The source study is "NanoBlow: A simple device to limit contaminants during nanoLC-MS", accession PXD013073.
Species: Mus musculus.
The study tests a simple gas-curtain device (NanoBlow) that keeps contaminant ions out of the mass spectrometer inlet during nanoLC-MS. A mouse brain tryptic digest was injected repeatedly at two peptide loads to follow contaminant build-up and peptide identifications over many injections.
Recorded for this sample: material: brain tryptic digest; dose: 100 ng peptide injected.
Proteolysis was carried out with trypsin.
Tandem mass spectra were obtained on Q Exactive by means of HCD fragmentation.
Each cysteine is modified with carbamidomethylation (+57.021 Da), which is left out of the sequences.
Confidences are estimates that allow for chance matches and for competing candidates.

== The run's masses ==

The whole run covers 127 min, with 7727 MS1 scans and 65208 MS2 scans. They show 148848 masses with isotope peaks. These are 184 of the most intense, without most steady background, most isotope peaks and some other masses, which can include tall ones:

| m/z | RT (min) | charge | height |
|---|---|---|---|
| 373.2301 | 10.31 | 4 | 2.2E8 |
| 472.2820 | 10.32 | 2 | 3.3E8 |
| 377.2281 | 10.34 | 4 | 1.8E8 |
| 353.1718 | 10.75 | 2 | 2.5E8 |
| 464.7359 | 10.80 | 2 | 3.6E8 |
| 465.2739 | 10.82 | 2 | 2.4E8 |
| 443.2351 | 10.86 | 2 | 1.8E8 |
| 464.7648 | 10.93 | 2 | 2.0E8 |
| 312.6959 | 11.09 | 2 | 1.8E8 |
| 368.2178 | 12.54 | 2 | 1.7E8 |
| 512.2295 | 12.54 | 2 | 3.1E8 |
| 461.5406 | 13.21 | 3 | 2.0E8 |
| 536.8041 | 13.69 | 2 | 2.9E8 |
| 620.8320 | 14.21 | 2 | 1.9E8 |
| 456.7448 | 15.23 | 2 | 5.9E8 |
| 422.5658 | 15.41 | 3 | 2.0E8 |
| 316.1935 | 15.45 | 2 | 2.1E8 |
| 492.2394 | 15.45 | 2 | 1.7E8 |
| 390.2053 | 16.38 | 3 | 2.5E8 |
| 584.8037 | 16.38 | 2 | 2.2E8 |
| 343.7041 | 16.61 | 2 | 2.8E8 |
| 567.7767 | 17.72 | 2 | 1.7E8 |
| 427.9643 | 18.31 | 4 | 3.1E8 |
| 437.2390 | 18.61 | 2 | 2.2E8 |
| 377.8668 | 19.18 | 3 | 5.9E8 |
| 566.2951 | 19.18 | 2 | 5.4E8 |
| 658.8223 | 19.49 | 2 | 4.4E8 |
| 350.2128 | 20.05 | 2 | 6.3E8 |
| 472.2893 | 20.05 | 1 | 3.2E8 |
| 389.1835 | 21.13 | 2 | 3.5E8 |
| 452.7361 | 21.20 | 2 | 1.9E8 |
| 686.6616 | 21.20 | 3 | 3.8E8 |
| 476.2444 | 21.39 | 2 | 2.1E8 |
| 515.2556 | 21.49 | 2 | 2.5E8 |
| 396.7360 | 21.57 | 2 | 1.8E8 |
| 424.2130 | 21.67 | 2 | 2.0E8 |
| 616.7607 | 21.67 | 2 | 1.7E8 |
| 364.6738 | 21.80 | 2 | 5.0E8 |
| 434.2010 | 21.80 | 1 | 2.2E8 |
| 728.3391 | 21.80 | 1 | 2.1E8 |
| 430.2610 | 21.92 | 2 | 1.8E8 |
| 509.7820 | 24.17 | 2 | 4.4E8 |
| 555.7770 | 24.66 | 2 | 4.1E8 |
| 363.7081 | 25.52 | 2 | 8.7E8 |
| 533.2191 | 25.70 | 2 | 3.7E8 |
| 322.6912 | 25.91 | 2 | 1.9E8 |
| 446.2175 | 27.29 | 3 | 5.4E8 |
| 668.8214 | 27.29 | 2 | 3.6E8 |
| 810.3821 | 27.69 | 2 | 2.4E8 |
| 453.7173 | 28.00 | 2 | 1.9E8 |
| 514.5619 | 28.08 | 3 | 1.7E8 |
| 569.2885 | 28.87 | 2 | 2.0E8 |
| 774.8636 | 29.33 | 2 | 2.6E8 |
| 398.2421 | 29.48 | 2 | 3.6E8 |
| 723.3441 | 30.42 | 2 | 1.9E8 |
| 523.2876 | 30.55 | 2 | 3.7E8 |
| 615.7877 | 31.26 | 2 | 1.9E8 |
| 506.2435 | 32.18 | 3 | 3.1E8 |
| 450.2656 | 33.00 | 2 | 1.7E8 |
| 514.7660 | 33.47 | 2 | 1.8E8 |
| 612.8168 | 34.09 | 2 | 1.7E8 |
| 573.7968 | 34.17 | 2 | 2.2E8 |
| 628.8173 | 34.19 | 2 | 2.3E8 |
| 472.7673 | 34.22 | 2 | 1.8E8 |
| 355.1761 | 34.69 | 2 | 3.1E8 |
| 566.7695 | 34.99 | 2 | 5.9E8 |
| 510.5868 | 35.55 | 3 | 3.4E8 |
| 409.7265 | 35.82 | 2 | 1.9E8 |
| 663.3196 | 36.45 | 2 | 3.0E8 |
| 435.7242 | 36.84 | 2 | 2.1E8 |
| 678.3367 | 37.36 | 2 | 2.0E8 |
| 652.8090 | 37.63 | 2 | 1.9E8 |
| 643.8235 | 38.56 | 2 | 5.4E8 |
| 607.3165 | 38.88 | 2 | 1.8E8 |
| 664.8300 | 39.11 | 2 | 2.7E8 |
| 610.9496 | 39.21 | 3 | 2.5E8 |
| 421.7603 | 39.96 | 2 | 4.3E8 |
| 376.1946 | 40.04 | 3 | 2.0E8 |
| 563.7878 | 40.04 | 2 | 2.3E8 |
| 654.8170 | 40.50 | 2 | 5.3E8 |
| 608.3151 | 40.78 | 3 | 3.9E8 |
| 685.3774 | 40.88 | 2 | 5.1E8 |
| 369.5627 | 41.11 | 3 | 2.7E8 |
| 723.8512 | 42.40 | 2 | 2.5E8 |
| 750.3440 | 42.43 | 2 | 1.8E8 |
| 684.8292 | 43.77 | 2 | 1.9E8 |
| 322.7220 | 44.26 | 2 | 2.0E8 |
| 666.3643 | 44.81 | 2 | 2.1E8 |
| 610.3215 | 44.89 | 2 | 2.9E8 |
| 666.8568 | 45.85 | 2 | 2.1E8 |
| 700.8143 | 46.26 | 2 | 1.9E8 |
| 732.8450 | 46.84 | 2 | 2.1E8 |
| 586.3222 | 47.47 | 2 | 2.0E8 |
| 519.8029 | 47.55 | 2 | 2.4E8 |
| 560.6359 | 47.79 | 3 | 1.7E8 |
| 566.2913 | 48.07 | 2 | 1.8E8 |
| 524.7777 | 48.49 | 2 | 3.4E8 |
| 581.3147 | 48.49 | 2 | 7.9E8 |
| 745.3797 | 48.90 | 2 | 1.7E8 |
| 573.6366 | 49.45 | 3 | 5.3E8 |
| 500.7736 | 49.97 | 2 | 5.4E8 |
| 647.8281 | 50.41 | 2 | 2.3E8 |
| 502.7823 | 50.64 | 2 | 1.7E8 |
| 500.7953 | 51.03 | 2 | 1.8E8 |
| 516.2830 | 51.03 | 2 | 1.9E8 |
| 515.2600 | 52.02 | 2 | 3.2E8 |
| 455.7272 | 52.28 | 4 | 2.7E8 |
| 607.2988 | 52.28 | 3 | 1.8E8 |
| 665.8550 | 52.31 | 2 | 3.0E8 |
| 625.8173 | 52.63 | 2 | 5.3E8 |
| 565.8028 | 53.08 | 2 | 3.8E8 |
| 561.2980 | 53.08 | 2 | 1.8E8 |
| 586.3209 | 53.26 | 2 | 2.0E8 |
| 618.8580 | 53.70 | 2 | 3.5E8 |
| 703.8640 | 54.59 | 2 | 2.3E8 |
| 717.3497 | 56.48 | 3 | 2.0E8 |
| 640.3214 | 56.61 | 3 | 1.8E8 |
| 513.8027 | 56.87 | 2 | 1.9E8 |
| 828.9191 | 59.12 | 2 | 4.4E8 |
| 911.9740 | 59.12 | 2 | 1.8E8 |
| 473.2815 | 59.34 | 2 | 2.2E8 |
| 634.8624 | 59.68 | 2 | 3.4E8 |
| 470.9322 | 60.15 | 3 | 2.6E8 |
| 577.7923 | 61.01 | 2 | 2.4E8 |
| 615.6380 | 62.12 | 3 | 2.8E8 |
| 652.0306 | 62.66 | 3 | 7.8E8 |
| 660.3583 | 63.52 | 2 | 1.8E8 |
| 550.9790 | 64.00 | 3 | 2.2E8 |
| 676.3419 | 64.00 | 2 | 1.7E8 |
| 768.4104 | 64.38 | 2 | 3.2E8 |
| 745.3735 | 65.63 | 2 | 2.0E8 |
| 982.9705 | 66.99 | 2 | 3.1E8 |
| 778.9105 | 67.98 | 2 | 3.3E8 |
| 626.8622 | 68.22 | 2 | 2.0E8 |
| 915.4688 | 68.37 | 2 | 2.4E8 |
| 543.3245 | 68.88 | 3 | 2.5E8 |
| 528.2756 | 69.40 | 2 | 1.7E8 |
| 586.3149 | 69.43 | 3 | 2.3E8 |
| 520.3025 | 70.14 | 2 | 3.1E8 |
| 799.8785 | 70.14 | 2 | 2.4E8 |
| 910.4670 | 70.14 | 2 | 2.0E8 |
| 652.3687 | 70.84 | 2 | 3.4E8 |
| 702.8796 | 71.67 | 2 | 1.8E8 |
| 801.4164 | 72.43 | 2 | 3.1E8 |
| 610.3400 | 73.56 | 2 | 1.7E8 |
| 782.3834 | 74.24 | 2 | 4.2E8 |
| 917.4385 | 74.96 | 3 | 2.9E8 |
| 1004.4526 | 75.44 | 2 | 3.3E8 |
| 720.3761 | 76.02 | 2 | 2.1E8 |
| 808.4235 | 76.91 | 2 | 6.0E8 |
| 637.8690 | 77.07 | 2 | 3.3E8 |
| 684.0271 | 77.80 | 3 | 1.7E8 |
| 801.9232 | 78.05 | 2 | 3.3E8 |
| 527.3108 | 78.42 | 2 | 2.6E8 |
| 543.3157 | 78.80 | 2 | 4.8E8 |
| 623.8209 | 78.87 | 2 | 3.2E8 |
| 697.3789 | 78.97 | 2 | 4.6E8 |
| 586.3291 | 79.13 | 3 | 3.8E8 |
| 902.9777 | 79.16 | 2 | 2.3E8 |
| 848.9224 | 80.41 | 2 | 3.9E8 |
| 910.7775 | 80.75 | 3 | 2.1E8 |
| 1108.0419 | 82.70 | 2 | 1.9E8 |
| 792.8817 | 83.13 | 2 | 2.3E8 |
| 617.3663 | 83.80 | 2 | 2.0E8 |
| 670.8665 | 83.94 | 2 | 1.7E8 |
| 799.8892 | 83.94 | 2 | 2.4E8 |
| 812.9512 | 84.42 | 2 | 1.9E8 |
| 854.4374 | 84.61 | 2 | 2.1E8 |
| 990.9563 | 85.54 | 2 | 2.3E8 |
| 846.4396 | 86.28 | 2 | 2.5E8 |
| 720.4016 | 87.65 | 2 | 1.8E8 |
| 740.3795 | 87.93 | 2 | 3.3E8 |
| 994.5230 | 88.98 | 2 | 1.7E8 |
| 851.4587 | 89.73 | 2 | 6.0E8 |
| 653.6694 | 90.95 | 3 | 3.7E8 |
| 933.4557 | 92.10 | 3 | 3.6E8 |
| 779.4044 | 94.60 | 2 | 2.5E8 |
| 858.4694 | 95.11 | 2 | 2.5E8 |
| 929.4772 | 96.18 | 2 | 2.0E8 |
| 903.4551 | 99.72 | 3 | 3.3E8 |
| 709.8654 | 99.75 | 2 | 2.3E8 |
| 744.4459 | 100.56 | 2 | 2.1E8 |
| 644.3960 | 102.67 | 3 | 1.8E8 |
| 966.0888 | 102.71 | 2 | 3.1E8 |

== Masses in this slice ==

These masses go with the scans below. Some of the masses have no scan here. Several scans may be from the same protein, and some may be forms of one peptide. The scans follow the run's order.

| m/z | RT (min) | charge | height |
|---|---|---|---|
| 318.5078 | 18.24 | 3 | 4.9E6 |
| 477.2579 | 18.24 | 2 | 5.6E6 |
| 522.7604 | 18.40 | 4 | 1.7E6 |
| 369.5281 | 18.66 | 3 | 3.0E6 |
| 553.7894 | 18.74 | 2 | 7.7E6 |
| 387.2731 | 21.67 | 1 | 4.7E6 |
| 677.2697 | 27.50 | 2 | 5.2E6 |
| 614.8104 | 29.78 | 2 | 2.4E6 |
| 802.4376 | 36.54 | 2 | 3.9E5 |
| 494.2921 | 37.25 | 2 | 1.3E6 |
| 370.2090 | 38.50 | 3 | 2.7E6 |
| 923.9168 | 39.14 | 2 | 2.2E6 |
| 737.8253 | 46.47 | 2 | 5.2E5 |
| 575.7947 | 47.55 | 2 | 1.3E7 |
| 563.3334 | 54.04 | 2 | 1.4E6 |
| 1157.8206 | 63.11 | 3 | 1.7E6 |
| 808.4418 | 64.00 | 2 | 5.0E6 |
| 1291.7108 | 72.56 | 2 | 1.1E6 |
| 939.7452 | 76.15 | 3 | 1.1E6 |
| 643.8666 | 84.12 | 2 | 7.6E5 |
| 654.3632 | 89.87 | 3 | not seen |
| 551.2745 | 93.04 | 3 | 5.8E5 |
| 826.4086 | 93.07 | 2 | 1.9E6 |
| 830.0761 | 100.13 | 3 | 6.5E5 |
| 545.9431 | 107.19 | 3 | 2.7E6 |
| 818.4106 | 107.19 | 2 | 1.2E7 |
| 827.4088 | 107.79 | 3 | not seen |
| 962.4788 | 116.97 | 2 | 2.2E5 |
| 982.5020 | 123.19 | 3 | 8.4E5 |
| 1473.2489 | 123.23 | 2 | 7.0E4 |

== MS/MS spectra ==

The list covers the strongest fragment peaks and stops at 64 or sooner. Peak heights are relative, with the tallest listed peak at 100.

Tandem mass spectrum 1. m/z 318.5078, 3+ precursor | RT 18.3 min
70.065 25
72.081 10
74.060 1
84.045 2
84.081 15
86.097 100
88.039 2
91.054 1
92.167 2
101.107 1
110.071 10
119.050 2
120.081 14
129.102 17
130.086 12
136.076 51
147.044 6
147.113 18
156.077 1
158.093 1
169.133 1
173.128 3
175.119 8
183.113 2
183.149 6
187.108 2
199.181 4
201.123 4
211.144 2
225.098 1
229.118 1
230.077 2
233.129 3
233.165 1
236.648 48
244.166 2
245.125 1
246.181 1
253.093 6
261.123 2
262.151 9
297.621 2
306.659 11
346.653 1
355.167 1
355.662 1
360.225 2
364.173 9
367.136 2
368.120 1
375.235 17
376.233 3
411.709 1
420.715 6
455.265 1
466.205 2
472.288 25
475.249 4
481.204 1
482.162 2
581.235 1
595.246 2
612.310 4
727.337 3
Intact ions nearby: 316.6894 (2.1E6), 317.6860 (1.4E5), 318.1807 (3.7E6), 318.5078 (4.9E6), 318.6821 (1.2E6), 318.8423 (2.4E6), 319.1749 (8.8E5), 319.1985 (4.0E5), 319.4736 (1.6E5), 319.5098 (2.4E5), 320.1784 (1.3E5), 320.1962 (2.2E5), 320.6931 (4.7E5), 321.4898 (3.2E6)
Ions assigned: 147.11: y(1)+ | 74.06: y(1)++ | 246.18: y(2)+ | 360.23: y(3)+ | 475.25: y(4)+ | 612.31: y(5)+ | 306.66: y(5)++ | 727.34: y(6)+ | 364.17: y(6)++ | 420.72: y(7)++ | 129.10: y(1)-H2O+ | 130.09: y(1)-NH3+ | 355.17: y(6)-H2O++ | 355.66: y(6)-NH3++ | 411.71: y(7)-H2O++ | 199.18: a(2)+ | 367.14: internal-HDN | 368.12: internal-DHD | 466.21: internal-HDNV | 481.20: internal-LDHD | 482.16: internal-DHDN | 72.08: V immonium | 84.08: K-NH3 immonium | 86.10: L/I immonium | 88.04: D immonium | 101.11: K immonium | 110.07: H immonium
Top candidate: LLDHDNVK
Conf.: 0.99
Source protein: Ganglioside-induced differentiation-associated protein 1 (Gdap1, O88741)

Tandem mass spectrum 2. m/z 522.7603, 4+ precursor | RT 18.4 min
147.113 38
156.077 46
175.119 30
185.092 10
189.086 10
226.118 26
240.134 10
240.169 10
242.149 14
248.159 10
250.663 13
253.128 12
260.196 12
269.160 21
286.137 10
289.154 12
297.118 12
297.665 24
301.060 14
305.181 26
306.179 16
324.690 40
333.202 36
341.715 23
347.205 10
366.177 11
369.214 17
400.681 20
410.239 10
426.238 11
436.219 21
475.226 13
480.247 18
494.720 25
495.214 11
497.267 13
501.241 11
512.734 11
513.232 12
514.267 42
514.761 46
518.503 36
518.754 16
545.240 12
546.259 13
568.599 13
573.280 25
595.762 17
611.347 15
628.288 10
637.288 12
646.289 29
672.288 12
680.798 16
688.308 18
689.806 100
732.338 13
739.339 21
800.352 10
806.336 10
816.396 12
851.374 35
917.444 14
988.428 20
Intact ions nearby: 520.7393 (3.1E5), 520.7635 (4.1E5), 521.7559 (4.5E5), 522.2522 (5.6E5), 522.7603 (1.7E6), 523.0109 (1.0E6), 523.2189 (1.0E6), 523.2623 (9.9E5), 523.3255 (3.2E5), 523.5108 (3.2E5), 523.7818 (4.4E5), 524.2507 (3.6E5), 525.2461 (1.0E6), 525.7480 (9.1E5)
Ions assigned: 147.11: y(1)+ | 248.16: y(2)+ | 305.18: y(3)+ | 436.22: y(4)+ | 573.28: y(5)+ | 688.31: y(6)+ | 851.37: y(7)+ | 988.43: y(8)+ | 494.72: y(8)++ | 545.24: y(9)++ | 595.76: y(10)++ | 646.29: y(11)++ | 689.81: y(12)++ | 739.34: y(13)++ | 242.15: b(4)++ | 611.35: b(5)+ | 306.18: b(5)++ | 637.29: y(11)-H2O++ | 680.80: y(12)-H2O++ | 240.17: b(2)-NH3+ | 369.21: b(3)-NH3+ | 297.67: b(5)-NH3++ | 347.21: b(6)-NH3++ | 518.50: p-NH3++++ | 189.09: internal-ST | 226.12: internal-PQ | 518.75: p-NH3++++ 13C
Top candidate: KKEPQVSTTTHYN[Deamidated]HMGTK
Conf.: 0.99
Source protein: Receptor-type tyrosine-protein phosphatase zeta (Ptprz1, B9EKR1)

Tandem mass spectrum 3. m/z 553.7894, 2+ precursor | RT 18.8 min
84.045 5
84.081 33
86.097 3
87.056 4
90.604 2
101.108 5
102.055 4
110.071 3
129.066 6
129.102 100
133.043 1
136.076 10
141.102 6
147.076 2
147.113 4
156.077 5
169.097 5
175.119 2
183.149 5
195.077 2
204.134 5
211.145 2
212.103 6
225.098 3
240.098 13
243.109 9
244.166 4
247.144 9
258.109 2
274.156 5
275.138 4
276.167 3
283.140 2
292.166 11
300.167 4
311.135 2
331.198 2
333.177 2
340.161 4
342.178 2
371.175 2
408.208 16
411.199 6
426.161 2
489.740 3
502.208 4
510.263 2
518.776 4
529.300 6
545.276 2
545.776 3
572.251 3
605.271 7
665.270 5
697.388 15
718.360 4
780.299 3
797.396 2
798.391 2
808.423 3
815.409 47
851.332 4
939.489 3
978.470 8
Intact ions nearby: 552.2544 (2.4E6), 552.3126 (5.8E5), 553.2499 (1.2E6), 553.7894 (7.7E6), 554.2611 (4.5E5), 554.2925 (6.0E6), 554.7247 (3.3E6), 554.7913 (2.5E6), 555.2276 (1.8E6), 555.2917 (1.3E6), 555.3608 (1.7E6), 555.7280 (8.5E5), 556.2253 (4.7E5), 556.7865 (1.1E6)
Ions assigned: 147.11: y(1)+ | 244.17: y(2)+ | 331.20: y(3)+ | 605.27: y(5)+ | 718.36: y(6)+ | 815.41: y(7)+ | 408.21: y(7)++ | 978.47: y(8)+ | 489.74: y(8)++ | 292.17: b(2)+ | 129.10: y(1)-H2O+ | 797.40: y(7)-H2O+ | 274.16: b(2)-H2O+ | 275.14: b(2)-NH3+ | 101.11: a(1)+ | 545.28: p-NH3++ | 371.18: internal-PIC | 572.25: internal-PICNS | 84.08: K-NH3 immonium | 86.10: L/I immonium | 87.06: N immonium | 133.04: C(cam) immonium | 136.08: Y immonium
Top candidate: KYPICNSPK
Conf.: 0.99
Source protein: Receptor-type tyrosine-protein phosphatase zeta (Ptprz1, B9EKR1)
Likely interfering peptide: APNQPAPVEGK (2+), giving 169.10: b(2)+ | 204.13: y(2)+ | 283.14: b(3)+ | 333.18: y(3)+ | 411.20: b(4)+ | 529.30: y(5)+ | 697.39: y(7)+ | 939.49: y(9)+

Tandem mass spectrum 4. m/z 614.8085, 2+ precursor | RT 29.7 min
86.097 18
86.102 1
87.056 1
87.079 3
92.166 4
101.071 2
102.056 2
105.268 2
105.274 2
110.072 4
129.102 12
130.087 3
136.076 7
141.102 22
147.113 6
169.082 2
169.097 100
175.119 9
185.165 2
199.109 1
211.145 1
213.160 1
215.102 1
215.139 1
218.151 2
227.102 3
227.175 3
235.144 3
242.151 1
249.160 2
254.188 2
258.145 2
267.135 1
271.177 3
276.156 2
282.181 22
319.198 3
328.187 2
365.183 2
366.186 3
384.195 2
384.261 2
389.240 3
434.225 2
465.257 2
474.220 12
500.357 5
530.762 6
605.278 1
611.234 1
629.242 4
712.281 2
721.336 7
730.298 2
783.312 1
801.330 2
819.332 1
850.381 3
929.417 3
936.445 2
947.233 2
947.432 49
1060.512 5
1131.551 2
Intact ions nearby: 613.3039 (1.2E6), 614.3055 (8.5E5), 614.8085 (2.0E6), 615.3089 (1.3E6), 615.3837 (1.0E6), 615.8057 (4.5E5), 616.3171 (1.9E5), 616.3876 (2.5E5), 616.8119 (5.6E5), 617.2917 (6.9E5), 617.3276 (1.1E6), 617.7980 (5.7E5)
Ions assigned: 147.11: y(1)+ | 218.15: y(2)+ | 319.20: y(3)+ | 434.23: y(4)+ | 721.34: y(7)+ | 850.38: y(8)+ | 947.43: y(9)+ | 474.22: y(9)++ | 1060.51: y(10)+ | 530.76: y(10)++ | 1131.55: y(11)+ | 169.10: b(2)+ | 282.18: b(3)+ | 129.10: y(1)-H2O+ | 130.09: y(1)-NH3+ | 929.42: y(9)-H2O+ | 141.10: a(2)+ | 254.19: a(3)+ | 199.11: internal-PE-CO | 211.15: internal-LP | 227.10: internal-PE | 629.24: internal-PEGTED | 86.10: L/I immonium | 102.06: E immonium
Top candidate: PALPEGTEDTAK
Conf.: 0.99
Source protein: Gelsolin (Gsn, P13020)

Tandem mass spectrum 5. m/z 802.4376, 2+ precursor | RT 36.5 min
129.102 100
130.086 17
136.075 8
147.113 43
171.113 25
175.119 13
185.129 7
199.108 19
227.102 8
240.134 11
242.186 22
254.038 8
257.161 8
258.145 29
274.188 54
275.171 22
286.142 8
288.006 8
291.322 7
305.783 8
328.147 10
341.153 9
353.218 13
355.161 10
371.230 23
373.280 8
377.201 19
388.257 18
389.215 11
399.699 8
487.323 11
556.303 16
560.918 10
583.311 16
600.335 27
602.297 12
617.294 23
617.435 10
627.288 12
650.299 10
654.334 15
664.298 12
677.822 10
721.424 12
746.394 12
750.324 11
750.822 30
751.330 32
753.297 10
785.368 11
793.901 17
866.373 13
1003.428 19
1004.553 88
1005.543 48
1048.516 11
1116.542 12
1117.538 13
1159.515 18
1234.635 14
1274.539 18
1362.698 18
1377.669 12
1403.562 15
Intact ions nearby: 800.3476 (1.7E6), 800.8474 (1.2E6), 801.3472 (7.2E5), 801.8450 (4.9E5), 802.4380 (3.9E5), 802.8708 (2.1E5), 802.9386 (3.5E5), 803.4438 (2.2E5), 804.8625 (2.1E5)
Ions assigned: 147.11: y(1)+ | 275.17: y(2)+ | 388.26: y(3)+ | 487.32: y(4)+ | 721.42: y(6)+ | 1004.55: y(9)+ | 1362.70: y(12)+ | 242.19: b(2)+ | 371.23: b(3)+ | 600.34: b(5)+ | 1117.54: b(10)+ | 129.10: y(1)-H2O+ | 130.09: y(1)-NH3+ | 257.16: y(2)-H2O+ | 258.15: y(2)-NH3+ | 353.22: b(3)-H2O+ | 583.31: b(5)-NH3+ | 355.16: internal-PGEA | 617.29: internal-PGEAYV | 136.08: Y immonium
Top candidate: LKETQPGEAYVIQK
Conf.: 0.99
Source protein: Microtubule-associated protein 1B (Map1b, P14873)

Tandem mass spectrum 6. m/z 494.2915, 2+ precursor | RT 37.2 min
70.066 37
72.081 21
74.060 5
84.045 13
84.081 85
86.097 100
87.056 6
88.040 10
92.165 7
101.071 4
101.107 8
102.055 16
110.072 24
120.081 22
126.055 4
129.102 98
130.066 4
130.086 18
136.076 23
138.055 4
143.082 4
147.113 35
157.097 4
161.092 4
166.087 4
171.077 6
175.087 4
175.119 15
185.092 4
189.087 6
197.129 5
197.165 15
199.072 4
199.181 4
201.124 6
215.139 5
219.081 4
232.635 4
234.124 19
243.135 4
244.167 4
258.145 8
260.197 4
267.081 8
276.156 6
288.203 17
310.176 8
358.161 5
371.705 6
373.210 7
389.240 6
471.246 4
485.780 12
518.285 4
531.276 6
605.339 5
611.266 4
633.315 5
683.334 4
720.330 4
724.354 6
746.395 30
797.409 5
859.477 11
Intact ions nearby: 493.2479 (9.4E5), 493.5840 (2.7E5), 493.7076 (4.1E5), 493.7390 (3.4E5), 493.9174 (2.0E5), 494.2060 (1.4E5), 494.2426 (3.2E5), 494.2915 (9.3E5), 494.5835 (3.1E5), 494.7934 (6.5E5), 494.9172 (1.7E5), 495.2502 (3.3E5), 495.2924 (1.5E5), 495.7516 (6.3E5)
Ions assigned: 147.11: y(1)+ | 276.16: y(2)+ | 389.24: y(3)+ | 518.29: y(4)+ | 633.32: y(5)+ | 746.40: y(6)+ | 859.48: y(7)+ | 129.10: y(1)-H2O+ | 130.09: y(1)-NH3+ | 258.15: y(2)-H2O+ | 101.11: a(1)+ | 485.78: p-NH3++ | 358.16: internal-LDE | 471.25: internal-ILDE | 84.05: E-H2O immonium | 84.08: K-NH3 immonium | 86.10: L/I immonium | 88.04: D immonium | 102.06: E immonium
Top candidate: KILDELEK
Conf.: 0.99
Source protein: Ganglioside-induced differentiation-associated protein 1 (Gdap1, O88741)

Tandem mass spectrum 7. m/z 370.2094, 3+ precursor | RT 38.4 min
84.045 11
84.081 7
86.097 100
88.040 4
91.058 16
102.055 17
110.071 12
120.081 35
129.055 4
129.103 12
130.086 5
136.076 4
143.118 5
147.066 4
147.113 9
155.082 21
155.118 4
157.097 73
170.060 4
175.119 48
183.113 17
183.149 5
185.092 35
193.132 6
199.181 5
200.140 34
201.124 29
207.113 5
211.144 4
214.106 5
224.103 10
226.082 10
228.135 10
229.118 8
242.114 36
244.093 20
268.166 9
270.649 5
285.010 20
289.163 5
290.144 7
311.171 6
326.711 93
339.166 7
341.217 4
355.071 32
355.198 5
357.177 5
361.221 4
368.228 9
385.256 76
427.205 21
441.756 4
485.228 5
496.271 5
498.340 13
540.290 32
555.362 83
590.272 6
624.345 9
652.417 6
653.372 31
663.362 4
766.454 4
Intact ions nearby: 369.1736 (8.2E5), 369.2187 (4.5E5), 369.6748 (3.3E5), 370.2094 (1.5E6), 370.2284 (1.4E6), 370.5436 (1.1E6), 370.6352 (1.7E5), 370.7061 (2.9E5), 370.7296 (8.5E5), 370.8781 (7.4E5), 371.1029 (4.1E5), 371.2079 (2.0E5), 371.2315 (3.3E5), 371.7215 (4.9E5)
Ions assigned: 175.12: y(1)+ | 290.14: y(2)+ | 427.21: y(3)+ | 214.11: y(3)++ | 540.29: y(4)+ | 270.65: y(4)++ | 653.37: y(5)+ | 766.45: y(6)+ | 229.12: b(2)+ | 496.27: y(8)-H2O++ | 201.12: a(2)+ | 339.17: internal-ENI-H2O | 341.22: internal-NIL | 357.18: internal-ENI | 84.05: E-H2O immonium | 86.10: L/I immonium | 88.04: D immonium | 102.06: E immonium | 110.07: H immonium
Top candidate: VENILLHDR
Conf.: 0.99
Source protein: AP2-associated protein kinase 1 (Aak1, Q3UHJ0)
Likely interfering peptide: SPGLPIR (2+), giving 185.09: b(2)+ | 242.11: b(3)+ | 355.20: b(4)+ | 385.26: y(3)+ | 498.34: y(4)+ | 555.36: y(5)+ | 652.42: y(6)+

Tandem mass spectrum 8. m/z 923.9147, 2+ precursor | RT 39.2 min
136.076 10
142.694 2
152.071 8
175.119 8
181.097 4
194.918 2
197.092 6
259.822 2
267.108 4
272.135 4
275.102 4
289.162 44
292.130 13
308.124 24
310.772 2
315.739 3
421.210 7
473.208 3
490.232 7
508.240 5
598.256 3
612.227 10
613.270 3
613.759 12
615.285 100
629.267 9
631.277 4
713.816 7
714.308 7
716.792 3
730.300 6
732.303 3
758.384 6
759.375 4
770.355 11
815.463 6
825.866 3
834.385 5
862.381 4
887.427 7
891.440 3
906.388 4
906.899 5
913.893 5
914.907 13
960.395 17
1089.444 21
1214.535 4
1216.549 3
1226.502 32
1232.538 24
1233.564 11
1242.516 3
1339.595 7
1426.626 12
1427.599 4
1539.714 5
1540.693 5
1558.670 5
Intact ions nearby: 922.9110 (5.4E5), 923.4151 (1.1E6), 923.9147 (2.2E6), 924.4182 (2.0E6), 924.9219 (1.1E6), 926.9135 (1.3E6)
Ions assigned: nothing assigned
Top candidate: unknown

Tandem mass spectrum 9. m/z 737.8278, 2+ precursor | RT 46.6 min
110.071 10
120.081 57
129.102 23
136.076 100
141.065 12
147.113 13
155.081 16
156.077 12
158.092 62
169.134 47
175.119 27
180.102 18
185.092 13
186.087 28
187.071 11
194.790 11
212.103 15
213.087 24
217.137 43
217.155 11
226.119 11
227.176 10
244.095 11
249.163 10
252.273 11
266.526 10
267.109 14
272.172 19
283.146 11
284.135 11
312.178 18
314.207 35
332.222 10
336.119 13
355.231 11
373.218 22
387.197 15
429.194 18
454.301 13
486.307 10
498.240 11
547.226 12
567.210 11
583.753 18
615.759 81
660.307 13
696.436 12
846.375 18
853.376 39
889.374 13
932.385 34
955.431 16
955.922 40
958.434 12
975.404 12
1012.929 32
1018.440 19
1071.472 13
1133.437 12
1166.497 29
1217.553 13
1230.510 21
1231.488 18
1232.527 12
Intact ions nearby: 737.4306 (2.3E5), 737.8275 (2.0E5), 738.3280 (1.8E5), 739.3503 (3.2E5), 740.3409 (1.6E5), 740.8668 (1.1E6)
Ions assigned: 175.12: y(1)+ | 272.17: y(2)+ | 1018.44: y(8)+ | 1230.51: y(10)+ | 615.76: y(10)++ | 158.09: y(1)-NH3+ | 217.14: a(2)+ | 136.08: Y immonium
Top candidate: LMPDEGSM[Oxidation]YYPR
Conf.: 0.99
Source protein: Ganglioside-induced differentiation-associated protein 1 (Gdap1, O88741)

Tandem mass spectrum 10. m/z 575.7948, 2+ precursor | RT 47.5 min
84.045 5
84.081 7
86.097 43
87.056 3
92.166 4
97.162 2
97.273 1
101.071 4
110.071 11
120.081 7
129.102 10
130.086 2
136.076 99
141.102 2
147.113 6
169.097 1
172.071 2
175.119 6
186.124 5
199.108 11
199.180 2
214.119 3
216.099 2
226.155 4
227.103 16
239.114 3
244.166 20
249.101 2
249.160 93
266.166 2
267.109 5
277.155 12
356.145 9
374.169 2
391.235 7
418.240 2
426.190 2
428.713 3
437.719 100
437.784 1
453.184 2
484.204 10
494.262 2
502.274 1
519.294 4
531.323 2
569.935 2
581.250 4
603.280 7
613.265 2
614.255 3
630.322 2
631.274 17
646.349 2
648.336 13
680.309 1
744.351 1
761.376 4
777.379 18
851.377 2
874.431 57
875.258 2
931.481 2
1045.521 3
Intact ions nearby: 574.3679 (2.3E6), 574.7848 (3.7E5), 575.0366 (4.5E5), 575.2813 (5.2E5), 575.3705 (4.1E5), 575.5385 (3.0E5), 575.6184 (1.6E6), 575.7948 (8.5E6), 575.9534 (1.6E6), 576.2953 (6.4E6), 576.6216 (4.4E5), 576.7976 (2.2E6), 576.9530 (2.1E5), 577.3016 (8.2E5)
Ions assigned: 147.11: y(1)+ | 244.17: y(2)+ | 391.24: y(3)+ | 519.29: y(4)+ | 648.34: y(5)+ | 777.38: y(6)+ | 874.43: y(7)+ | 437.72: y(7)++ | 494.26: y(8)++ | 277.16: b(2)+ | 129.10: y(1)-H2O+ | 130.09: y(1)-NH3+ | 226.16: y(2)-H2O+ | 630.32: y(5)-H2O+ | 428.71: y(7)-H2O++ | 249.16: a(2)+ | 199.11: internal-PE-CO | 227.10: internal-PE | 356.15: internal-PEE | 484.20: internal-PEEQ | 631.27: internal-PEEQF | 84.05: E-H2O immonium | 84.08: K-NH3 immonium | 86.10: L/I immonium | 101.07: Q immonium | 120.08: F immonium | 136.08: Y immonium
Top candidate: YLPEEQFPK
Conf.: 0.99
Source protein: Sodium/potassium-transporting ATPase subunit alpha-3 (Atp1a3, Q6PIC6)

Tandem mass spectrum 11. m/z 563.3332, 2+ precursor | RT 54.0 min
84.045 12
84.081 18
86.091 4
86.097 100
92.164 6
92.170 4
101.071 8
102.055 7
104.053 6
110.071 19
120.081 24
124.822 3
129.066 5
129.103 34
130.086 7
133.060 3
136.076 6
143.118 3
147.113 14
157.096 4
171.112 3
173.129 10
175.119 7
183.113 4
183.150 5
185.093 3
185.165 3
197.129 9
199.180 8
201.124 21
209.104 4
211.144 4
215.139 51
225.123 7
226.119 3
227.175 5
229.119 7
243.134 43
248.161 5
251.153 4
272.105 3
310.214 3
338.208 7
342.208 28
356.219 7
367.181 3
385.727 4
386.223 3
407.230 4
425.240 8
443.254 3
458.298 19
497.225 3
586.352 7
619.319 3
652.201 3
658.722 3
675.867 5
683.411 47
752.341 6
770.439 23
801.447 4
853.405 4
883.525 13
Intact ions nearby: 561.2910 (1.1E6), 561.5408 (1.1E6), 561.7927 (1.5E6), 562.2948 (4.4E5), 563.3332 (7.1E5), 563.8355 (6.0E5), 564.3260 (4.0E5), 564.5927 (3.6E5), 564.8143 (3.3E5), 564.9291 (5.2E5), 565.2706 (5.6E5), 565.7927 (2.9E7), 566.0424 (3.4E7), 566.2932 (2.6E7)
Ions assigned: 147.11: y(1)+ | 248.16: y(2)+ | 458.30: y(4)+ | 586.35: y(6)+ | 683.41: y(7)+ | 342.21: y(7)++ | 770.44: y(8)+ | 385.73: y(8)++ | 883.53: y(9)+ | 243.13: b(2)+ | 356.22: b(3)+ | 443.25: b(4)+ | 129.10: y(1)-H2O+ | 130.09: y(1)-NH3+ | 225.12: b(2)-H2O+ | 338.21: b(3)-H2O+ | 425.24: b(4)-H2O+ | 102.06: a(1)+ | 215.14: a(2)+ | 101.07: internal-GA-CO | 129.07: internal-GA | 157.10: internal-SP-CO | 173.13: internal-LS-CO | 183.11: internal-LS-H2O | 183.15: internal-PL-CO | 185.09: internal-SP | 199.18: internal-LL-CO | 201.12: internal-LS | 211.14: internal-PL | 226.12: internal-PGA | 227.18: internal-LL | 84.05: E-H2O immonium | 84.08: K-NH3 immonium | 86.10: L/I immonium
Top candidate: ELLSPGAPLTK
Conf.: 0.99
Source protein: Hyccin 2 (Hycc2, Q8C729)

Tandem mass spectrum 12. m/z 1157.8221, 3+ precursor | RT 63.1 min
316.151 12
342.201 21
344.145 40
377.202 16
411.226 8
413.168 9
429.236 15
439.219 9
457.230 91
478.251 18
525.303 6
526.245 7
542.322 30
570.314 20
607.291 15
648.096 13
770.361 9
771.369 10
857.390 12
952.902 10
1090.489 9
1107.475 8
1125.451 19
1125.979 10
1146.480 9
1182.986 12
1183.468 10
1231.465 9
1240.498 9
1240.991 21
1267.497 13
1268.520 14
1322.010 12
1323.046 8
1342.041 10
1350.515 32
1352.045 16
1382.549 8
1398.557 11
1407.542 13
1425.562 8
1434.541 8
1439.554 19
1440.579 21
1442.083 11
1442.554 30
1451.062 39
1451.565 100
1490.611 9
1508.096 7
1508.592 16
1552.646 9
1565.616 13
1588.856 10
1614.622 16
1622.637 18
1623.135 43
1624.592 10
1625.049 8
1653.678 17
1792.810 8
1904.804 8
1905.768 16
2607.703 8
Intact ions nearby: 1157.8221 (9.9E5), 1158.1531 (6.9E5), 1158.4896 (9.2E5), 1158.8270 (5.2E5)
Ions assigned: 377.20: y(3)+ | 478.25: y(4)+ | 607.29: y(5)+ | 770.36: y(6)+ | 857.39: y(7)+ | 1267.50: y(10)+ | 1382.55: y(11)+ | 1439.55: y(12)+ | 1552.65: y(13)+ | 1653.68: y(14)+ | 1904.80: y(17)+ | 952.90: y(17)++ | 1125.45: y(20)++ | 1240.50: y(22)++ | 1322.01: y(23)++ | 1350.52: y(24)++ | 1451.57: y(26)++ | 1508.10: y(27)++ | 1565.62: y(28)++ | 1623.14: y(29)++ | 342.20: b(3)+ | 457.23: b(4)+ | 570.31: b(5)+ | 1107.48: b(10)+ | 1182.99: b(22)++ | 1231.47: y(22)-H2O++ | 1342.04: y(24)-NH3++ | 1442.55: y(26)-H2O++ | 1614.62: y(29)-NH3++ | 439.22: b(4)-H2O+ | 429.24: a(4)+ | 542.32: a(5)+ | 316.15: internal-DIS | 344.15: internal-LDD | 1240.99: y(22)++ 13C | 1508.59: y(27)++ 13C
Top candidate: LLDDISN[Deamidated]GYDDTEDGGHTLGDCSYSYETTEK
Conf.: 0.70
Lower-ranked matches: LLDDISNGYDDTEDGGHTLGDCSYSYETTEK selected as M+1 [0.20]
Source protein: Microtubule-associated protein 1B (Map1b, P14873)

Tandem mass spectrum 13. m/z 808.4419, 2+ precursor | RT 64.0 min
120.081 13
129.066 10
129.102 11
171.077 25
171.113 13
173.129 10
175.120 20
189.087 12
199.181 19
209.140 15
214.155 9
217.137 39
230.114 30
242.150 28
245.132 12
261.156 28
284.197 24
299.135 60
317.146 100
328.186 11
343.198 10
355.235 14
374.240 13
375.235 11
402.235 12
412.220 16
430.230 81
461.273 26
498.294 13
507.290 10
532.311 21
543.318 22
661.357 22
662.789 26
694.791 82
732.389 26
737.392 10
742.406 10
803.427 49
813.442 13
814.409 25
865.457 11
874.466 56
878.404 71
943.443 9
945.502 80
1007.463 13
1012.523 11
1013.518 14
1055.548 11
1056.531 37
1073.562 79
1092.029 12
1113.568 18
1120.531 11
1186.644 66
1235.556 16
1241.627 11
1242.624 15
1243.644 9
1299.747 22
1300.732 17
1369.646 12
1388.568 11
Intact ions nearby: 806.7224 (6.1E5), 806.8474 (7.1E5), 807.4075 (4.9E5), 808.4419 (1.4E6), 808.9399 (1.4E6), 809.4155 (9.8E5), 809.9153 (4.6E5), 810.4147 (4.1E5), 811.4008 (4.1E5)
Ions assigned: 261.16: y(2)+ | 374.24: y(3)+ | 461.27: y(4)+ | 532.31: y(5)+ | 661.36: y(6)+ | 732.39: y(7)+ | 803.43: y(8)+ | 874.47: y(9)+ | 945.50: y(10)+ | 1073.56: y(11)+ | 1186.64: y(12)+ | 189.09: b(2)+ | 317.15: b(3)+ | 430.23: b(4)+ | 543.32: b(5)+ | 742.41: b(7)+ | 813.44: b(8)+ | 1242.62: b(13)+ | 129.10: y(1)-H2O+ | 1055.55: y(11)-H2O+ | 1056.53: y(11)-NH3+ | 171.08: b(2)-H2O+ | 299.14: b(3)-H2O+ | 412.22: b(4)-H2O+ | 402.24: a(4)+ | 214.16: internal-QL-CO | 230.11: internal-TQ | 242.15: internal-QL | 343.20: internal-TQL | 355.24: internal-QLL
Top candidate: STQLLQAAAAEASLNK
Conf.: 0.99
Source protein: AP2-associated protein kinase 1 (Aak1, Q3UHJ0)
Likely interfering peptide: AVLVDLEPGTM[Oxidation]DSVR (2+), giving 171.11: b(2)+ | 175.12: y(1)+ | 284.20: b(3)+ | 498.29: b(5)+ | 878.40: y(8)+ | 1120.53: y(10)+ | 1235.56: y(11)+

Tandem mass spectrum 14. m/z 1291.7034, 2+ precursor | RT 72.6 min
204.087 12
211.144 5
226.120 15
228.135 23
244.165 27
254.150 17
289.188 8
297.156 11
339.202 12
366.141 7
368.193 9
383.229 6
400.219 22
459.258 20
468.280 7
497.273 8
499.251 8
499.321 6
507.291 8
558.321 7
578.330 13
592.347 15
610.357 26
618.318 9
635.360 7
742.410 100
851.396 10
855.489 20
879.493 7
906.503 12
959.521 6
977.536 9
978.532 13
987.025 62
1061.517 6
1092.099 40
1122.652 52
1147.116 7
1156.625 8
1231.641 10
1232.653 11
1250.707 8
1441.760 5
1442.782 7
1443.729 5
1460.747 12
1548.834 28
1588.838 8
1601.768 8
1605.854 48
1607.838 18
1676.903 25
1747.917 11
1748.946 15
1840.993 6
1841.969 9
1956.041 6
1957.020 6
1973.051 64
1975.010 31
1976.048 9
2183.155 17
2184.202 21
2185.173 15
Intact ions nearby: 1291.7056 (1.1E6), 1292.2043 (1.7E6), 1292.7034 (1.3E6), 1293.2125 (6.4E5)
Ions assigned: 244.17: y(2)+ | 459.26: y(4)+ | 558.32: y(5)+ | 742.41: y(7)+ | 855.49: y(8)+ | 1122.65: y(11)+ | 1250.71: y(12)+ | 1548.83: y(15)+ | 1605.85: y(16)+ | 1676.90: y(17)+ | 1747.92: y(18)+ | 1973.05: y(20)+ | 987.03: y(20)++ | 2183.16: y(22)+ | 1092.10: y(22)++ | 400.22: b(4)+ | 497.27: b(5)+ | 610.36: b(6)+ | 906.50: b(9)+ | 977.54: b(10)+ | 1460.75: b(15)+ | 1840.99: b(19)+ | 1588.84: y(16)-NH3+ | 1956.04: y(20)-NH3+ | 1147.12: y(23)-H2O++ | 254.15: b(3)-H2O+ | 592.35: b(6)-H2O+ | 959.52: b(10)-H2O+ | 1443.73: b(15)-NH3+ | 211.14: internal-PL | 226.12: internal-QP | 228.14: internal-VQ | 297.16: internal-PQA | 339.20: internal-QPL | 368.19: internal-PQAA | 499.25: internal-PSVSQ | 507.29: internal-PLPQA | 578.33: internal-PLPQAA
Top candidate: ATVQPLPQAAGPSNQPGLLPSVSQPK
Conf.: 0.99
Source protein: AP2-associated protein kinase 1 (Aak1, Q3UHJ0)

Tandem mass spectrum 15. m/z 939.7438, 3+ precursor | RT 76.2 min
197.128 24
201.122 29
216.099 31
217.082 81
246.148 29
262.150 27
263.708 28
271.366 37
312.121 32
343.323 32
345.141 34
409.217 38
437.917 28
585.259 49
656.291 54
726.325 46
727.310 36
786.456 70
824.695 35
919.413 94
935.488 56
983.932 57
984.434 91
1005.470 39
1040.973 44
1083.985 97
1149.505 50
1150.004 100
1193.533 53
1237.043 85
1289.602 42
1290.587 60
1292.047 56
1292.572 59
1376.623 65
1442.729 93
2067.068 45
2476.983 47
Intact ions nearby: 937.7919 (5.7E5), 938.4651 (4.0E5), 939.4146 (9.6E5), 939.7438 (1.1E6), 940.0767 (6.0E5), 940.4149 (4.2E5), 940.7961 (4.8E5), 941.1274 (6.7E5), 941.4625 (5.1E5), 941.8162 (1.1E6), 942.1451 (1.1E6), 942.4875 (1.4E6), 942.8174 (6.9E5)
Ions assigned: 262.15: y(2)+ | 409.22: y(3)+ | 726.33: y(6)+ | 1289.60: y(11)+ | 1376.62: y(12)+ | 919.41: y(16)++ | 983.93: y(17)++ | 1083.99: y(19)++ | 1149.51: y(20)++ | 824.70: y(22)+++ | 217.08: b(2)+ | 345.14: b(3)+ | 1292.05: y(23)-NH3++ | 984.43: y(17)++ 13C | 1150.00: y(20)++ 13C
Top candidate: SEQSSMSIEFGQESPEHSLAMDFSR selected as M+1
Conf.: 0.50
Lower-ranked matches: SEQSSMSIEFGQ[Deamidated]ESPEHSLAMDFSR [0.10]
Source protein: Microtubule-associated protein 1B (Map1b, P14873), if the peptide is right

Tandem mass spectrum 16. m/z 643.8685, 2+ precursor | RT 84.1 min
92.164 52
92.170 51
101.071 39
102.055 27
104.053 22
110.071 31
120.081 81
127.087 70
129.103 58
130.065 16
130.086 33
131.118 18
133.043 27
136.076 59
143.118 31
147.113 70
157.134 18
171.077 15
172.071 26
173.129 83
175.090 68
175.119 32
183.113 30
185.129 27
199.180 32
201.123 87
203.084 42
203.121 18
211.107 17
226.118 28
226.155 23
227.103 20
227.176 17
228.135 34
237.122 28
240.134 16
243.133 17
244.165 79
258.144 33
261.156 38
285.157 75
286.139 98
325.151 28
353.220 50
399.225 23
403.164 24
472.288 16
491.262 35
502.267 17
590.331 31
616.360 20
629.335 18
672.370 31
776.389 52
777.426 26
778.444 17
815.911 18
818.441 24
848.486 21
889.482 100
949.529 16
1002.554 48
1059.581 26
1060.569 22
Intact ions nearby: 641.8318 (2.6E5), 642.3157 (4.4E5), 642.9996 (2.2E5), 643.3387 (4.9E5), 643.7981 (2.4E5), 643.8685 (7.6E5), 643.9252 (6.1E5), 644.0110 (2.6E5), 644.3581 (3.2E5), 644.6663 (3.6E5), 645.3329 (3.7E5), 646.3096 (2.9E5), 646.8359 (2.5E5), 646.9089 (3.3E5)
Ions assigned: 147.11: y(1)+ | 491.26: y(4)+ | 590.33: y(5)+ | 818.44: y(7)+ | 889.48: y(8)+ | 1002.55: y(9)+ | 1059.58: y(10)+ | 228.14: b(2)+ | 285.16: b(3)+ | 129.10: y(1)-H2O+ | 130.09: y(1)-NH3+ | 211.11: b(2)-NH3+ | 778.44: b(8)-H2O+ | 399.23: internal-ADLV | 133.04: C(cam) immonium
Top candidate: LNGLADLVACIK
Conf.: 0.99
Source protein: Prolyl endopeptidase-like (Prepl, Q8C167)

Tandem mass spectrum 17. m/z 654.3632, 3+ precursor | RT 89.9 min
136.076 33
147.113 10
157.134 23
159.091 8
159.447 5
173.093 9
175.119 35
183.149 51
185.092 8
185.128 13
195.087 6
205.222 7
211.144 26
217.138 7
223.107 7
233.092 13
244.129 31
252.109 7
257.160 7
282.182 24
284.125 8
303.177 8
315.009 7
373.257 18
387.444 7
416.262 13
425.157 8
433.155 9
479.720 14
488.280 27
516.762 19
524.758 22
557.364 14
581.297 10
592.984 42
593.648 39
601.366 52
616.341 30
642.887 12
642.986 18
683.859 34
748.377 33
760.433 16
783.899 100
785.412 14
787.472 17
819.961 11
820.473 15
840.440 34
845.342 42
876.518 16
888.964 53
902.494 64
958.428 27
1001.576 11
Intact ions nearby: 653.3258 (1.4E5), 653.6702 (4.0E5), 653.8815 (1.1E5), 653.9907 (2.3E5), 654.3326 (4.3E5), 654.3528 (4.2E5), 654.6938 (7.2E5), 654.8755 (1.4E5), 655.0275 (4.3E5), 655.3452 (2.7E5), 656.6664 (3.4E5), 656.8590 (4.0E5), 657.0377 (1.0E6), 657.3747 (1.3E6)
Ions assigned: 175.12: y(1)+ | 303.18: y(2)+ | 416.26: y(3)+ | 683.86: y(12)++ | 748.38: y(13)++ | 783.90: y(14)++ | 840.44: y(15)++ | 888.96: y(16)++ | 592.98: y(16)+++ | 185.13: b(2)+ | 282.18: b(3)+ | 157.13: a(2)+ | 136.08: Y immonium
Top candidate: IAPLAEGALPYNLAELQR and a sodium ion in place of a proton (+21.982 Da), position not fixed by the fragments
Conf.: 0.40
Source protein: Electrogenic aspartate/glutamate antiporter SLC25A12, mitochondrial (Slc25a12, Q8BH59), if the peptide is right

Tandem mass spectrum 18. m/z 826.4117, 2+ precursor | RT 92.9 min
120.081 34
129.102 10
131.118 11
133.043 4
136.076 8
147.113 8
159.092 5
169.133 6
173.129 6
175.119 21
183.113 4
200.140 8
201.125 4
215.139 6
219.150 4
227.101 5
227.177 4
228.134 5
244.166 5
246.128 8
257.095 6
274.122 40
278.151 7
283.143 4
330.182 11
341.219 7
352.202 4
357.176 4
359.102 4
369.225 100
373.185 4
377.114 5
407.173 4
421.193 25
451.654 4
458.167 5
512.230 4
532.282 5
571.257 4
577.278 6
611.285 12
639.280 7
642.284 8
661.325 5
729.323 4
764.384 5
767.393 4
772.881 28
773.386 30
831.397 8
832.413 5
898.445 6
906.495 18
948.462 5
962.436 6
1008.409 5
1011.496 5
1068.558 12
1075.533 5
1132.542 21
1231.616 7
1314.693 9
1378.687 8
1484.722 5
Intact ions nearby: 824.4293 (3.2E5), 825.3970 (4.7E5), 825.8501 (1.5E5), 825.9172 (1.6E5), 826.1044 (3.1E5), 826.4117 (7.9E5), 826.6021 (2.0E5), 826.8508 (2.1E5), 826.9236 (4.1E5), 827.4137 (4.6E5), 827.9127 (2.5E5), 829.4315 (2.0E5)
Ions assigned: 175.12: y(1)+ | 369.23: y(3)+ | 831.40: y(7)+ | 962.44: y(8)+ | 1075.53: y(9)+ | 1132.54: y(10)+ | 1231.62: y(11)+ | 1378.69: y(12)+ | 274.12: b(2)+ | 421.19: b(3)+ | 577.28: b(5)+ | 352.20: y(3)-NH3+ | 898.45: y(8)-CH4SO+ | 1068.56: y(10)-CH4SO+ | 1314.69: y(12)-CH4SO+ | 246.13: a(2)+ | 407.17: internal-CFV | 120.08: F immonium | 133.04: C(cam) immonium
Top candidate: LCFVGLMSM[Oxidation]IDPPR
Conf.: 0.95
Lower-ranked matches: LCFVGLM[Oxidation]SMIDPPR [0.05]
Source protein: Sodium/potassium-transporting ATPase subunit alpha-3 (Atp1a3, Q6PIC6) (or a close relative)

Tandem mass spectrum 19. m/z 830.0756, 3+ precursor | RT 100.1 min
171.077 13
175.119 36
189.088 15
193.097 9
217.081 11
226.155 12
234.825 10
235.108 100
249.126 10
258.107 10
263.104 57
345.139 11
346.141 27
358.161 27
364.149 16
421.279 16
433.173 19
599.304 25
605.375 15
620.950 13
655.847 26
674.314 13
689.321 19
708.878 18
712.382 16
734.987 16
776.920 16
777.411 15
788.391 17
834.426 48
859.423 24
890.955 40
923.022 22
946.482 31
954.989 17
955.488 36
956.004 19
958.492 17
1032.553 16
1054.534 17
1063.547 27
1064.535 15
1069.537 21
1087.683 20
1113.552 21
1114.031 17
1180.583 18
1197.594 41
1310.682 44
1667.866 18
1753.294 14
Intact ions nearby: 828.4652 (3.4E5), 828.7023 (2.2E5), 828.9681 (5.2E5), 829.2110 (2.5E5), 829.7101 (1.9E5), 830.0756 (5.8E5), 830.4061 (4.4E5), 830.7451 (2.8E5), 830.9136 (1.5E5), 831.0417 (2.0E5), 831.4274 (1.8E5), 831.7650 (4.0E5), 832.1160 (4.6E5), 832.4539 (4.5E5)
Ions assigned: 175.12: y(1)+ | 605.38: y(5)+ | 1069.54: y(9)+ | 1197.59: y(10)+ | 599.30: y(10)++ | 1310.68: y(11)+ | 655.85: y(11)++ | 712.38: y(12)++ | 776.92: y(13)++ | 1667.87: y(14)+ | 834.43: y(14)++ | 890.96: y(15)++ | 954.99: y(16)++ | 1113.55: y(19)++ | 263.10: b(2)+ | 364.15: b(3)+ | 955.49: y(8)-NH3+ | 1180.58: y(10)-NH3+ | 946.48: y(16)-NH3++ | 1054.53: y(18)-NH3++ | 346.14: b(3)-H2O+ | 433.17: b(4)-H2O+ | 235.11: a(2)+ | 171.08: internal-TS-H2O | 189.09: internal-TS | 217.08: internal-SE | 258.11: internal-EQ | 345.14: internal-SEQ | 358.16: internal-IDE
Top candidate: DFTSEQIDEILQN[Ammonia-loss]HTEIVFAR
Conf.: 0.50
Source protein: Sodium/potassium-transporting ATPase subunit alpha-3 (Atp1a3, Q6PIC6), if the peptide is right

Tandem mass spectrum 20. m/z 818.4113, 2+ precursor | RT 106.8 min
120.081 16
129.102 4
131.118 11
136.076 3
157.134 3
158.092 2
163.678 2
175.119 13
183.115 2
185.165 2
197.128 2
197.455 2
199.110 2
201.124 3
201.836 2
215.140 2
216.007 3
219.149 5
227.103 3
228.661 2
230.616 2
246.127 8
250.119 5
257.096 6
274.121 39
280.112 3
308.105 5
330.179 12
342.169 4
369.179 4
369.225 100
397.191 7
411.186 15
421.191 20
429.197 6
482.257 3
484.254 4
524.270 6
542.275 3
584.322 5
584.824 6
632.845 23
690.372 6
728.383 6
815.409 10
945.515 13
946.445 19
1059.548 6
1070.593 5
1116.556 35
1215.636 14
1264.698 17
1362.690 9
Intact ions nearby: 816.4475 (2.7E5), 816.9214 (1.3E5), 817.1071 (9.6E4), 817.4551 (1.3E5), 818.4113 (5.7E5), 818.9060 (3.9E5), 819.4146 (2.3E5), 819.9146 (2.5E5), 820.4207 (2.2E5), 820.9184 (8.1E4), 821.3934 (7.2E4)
Against scan 18, this peptide measures about 16.00 Da lighter. The peaks in common include that scan's b(2)+, b(3)+, y(1)+ and y(3)+. Shifted by that mass: scan 18's y(7)+ to 815.41, y(8)+ to 946.45, y(9)+ to 1059.55, y(10)+ to 1116.56, y(11)+ to 1215.64.
Ions assigned: 175.12: y(1)+ | 369.23: y(3)+ | 484.25: y(4)+ | 728.38: y(6)+ | 815.41: y(7)+ | 946.45: y(8)+ | 1059.55: y(9)+ | 1116.56: y(10)+ | 1215.64: y(11)+ | 1362.69: y(12)+ | 274.12: b(2)+ | 421.19: b(3)+ | 690.37: b(6)+ | 158.09: y(1)-NH3+ | 246.13: a(2)+ | 280.11: internal-CF-CO | 308.11: internal-CF | 120.08: F immonium
Top candidate: LCFVGLMSMIDPPR
Conf.: 0.99
Source protein: Sodium/potassium-transporting ATPase subunit alpha-3 (Atp1a3, Q6PIC6) (or a close relative)

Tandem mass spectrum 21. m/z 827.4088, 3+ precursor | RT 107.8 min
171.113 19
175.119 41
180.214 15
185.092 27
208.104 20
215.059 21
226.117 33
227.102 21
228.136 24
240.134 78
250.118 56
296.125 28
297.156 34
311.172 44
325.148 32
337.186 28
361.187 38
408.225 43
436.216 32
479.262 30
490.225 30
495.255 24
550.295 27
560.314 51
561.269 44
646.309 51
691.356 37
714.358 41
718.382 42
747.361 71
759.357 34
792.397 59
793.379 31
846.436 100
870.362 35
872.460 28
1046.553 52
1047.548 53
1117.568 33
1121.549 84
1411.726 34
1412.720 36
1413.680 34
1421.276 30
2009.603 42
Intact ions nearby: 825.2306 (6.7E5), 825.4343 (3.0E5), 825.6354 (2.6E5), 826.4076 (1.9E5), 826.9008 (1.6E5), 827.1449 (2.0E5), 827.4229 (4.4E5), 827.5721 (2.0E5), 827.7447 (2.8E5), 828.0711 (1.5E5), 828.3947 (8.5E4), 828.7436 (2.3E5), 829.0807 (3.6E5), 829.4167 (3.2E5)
Ions assigned: 175.12: y(1)+ | 361.19: y(3)+ | 490.23: y(4)+ | 646.31: y(6)+ | 747.36: y(7)+ | 846.44: y(8)+ | 1046.55: y(10)+ | 1117.57: y(11)+ | 759.36: b(7)+ | 872.46: b(8)+ | 550.30: y(11)-H2O++ | 1047.55: y(10)+ 13C
Top candidate: QAADM[Oxidation]ILLDDNFASIVTGVEEGR
Conf.: 0.90
Source protein: Sodium/potassium-transporting ATPase subunit alpha-3 (Atp1a3, Q6PIC6) (or a close relative)

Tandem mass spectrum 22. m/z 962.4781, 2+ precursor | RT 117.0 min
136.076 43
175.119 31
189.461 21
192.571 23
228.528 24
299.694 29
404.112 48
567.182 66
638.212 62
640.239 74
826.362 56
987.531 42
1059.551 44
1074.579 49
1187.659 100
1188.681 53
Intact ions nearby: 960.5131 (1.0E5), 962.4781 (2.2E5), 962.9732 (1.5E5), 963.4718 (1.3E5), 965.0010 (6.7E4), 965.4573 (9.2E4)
Ions assigned: 175.12: y(1)+ | 1074.58: y(10)+ | 1187.66: y(11)+ | 404.11: b(3)+ | 638.21: b(5)+ | 136.08: Y immonium
Top candidate: [Acetyl]-MDDYAVLSDTELAAVLR
Conf.: 0.90
Source protein: Emerin (Emd, O08579)

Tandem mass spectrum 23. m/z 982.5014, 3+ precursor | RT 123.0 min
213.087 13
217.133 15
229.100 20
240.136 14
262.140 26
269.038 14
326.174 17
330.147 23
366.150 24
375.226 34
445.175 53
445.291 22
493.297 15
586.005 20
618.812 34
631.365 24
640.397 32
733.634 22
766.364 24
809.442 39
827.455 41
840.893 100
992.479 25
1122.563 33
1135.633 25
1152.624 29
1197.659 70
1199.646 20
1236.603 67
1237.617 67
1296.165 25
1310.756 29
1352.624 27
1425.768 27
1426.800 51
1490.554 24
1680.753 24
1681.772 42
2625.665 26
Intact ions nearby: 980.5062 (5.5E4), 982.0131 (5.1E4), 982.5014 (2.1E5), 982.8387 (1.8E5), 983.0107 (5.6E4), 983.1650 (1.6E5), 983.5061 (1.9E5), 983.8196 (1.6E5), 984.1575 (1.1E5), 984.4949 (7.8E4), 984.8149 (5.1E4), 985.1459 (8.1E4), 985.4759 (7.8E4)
Ions assigned: 262.14: y(2)+ | 375.23: y(3)+ | 992.48: y(10)+ | 1236.60: y(12)+ | 618.81: y(12)++ | 1680.75: y(16)+ | 840.89: y(16)++ | 827.46: b(8)+ | 1152.62: b(11)+ | 809.44: b(8)-H2O+ | 330.15: internal-PMT | 445.18: internal-PMTD
Top candidate: SPDTSLLLPDLLPMTDPFGSTSDAVIDK
Conf.: 0.90
Source protein: AP2-associated protein kinase 1 (Aak1, Q3UHJ0)

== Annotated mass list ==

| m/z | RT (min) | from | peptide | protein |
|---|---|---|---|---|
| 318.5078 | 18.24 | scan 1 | LLDHDNVK | Gdap1 |
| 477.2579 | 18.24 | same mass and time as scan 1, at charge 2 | LLDHDNVK | Gdap1 |
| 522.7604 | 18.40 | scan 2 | KKEPQVSTTTHYN[Deamidated]HMGTK | Ptprz1 |
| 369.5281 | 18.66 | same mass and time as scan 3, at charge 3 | KYPICNSPK | Ptprz1 |
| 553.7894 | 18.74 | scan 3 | KYPICNSPK | Ptprz1 |
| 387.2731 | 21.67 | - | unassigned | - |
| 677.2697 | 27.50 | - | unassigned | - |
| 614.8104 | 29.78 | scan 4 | PALPEGTEDTAK | Gsn |
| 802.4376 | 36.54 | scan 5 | LKETQPGEAYVIQK | Map1b |
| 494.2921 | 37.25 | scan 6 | KILDELEK | Gdap1 |
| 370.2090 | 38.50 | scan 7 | VENILLHDR | Aak1 |
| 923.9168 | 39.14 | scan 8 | unassigned | - |
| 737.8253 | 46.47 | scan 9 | LMPDEGSM[Oxidation]YYPR | Gdap1 |
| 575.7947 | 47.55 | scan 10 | YLPEEQFPK | Atp1a3 |
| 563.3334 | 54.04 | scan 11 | ELLSPGAPLTK | Hycc2 |
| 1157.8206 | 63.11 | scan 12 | LLDDISN[Deamidated]GYDDTEDGGHTLGDCSYSYETTEK (uncertain) | Map1b |
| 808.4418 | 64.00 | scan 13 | STQLLQAAAAEASLNK | Aak1 |
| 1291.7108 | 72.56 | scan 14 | ATVQPLPQAAGPSNQPGLLPSVSQPK | Aak1 |
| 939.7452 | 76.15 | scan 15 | SEQSSMSIEFGQESPEHSLAMDFSR selected as M+1 (uncertain) | Map1b, if the peptide is right |
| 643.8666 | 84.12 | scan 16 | LNGLADLVACIK | Prepl |
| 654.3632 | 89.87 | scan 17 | IAPLAEGALPYNLAELQR and a sodium ion in place of a proton (+21.982 Da), position not fixed by the fragments (only a guess) | Slc25a12, if the peptide is right |
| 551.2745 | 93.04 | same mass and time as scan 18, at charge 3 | LCFVGLMSM[Oxidation]IDPPR (site uncertain) | Atp1a3 (or a close relative) |
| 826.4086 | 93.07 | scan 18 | LCFVGLMSM[Oxidation]IDPPR (site uncertain) | Atp1a3 (or a close relative) |
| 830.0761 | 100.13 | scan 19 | DFTSEQIDEILQN[Ammonia-loss]HTEIVFAR (only a guess) | Atp1a3, if the peptide is right |
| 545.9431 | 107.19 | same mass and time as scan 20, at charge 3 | LCFVGLMSMIDPPR | Atp1a3 (or a close relative) |
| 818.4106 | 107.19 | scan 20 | LCFVGLMSMIDPPR | Atp1a3 (or a close relative) |
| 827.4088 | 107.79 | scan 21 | QAADM[Oxidation]ILLDDNFASIVTGVEEGR | Atp1a3 (or a close relative) |
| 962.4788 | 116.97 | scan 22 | [Acetyl]-MDDYAVLSDTELAAVLR | Emd |
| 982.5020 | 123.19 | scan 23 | SPDTSLLLPDLLPMTDPFGSTSDAVIDK | Aak1 |
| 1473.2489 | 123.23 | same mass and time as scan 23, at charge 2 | SPDTSLLLPDLLPMTDPFGSTSDAVIDK | Aak1 |

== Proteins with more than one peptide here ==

- Scans 1, 6 and 9: 3 peptides of Ganglioside-induced differentiation-associated protein 1 (Gdap1, O88741). These scans cover residues 109-120, 196-203 and 207-214 of its 358 residues.
- Scans 2 and 3: 2 peptides of Receptor-type tyrosine-protein phosphatase zeta (Ptprz1, B9EKR1). These scans cover residues 52-60 and 456-473 of its 2312 residues.
- Scans 5 and 12: 2 peptides of Microtubule-associated protein 1B (Map1b, P14873). These scans cover residues 864-877 and 1979-2009 of its 2464 residues. Scan 15 may belong here too.
- Scans 7, 13, 14 and 23: 4 peptides of AP2-associated protein kinase 1 (Aak1, Q3UHJ0). These scans cover residues 179-187, 394-419, 650-665 and 795-822 of its 959 residues.
- Scans 10, 18, 20 and 21: 3 peptides of Sodium/potassium-transporting ATPase subunit alpha-3 (Atp1a3, Q6PIC6). These scans cover residues 549-557, 573-586 and 734-756 of its 1013 residues. 2 of the peptides could also come from a close relative. Scan 19 may belong here too.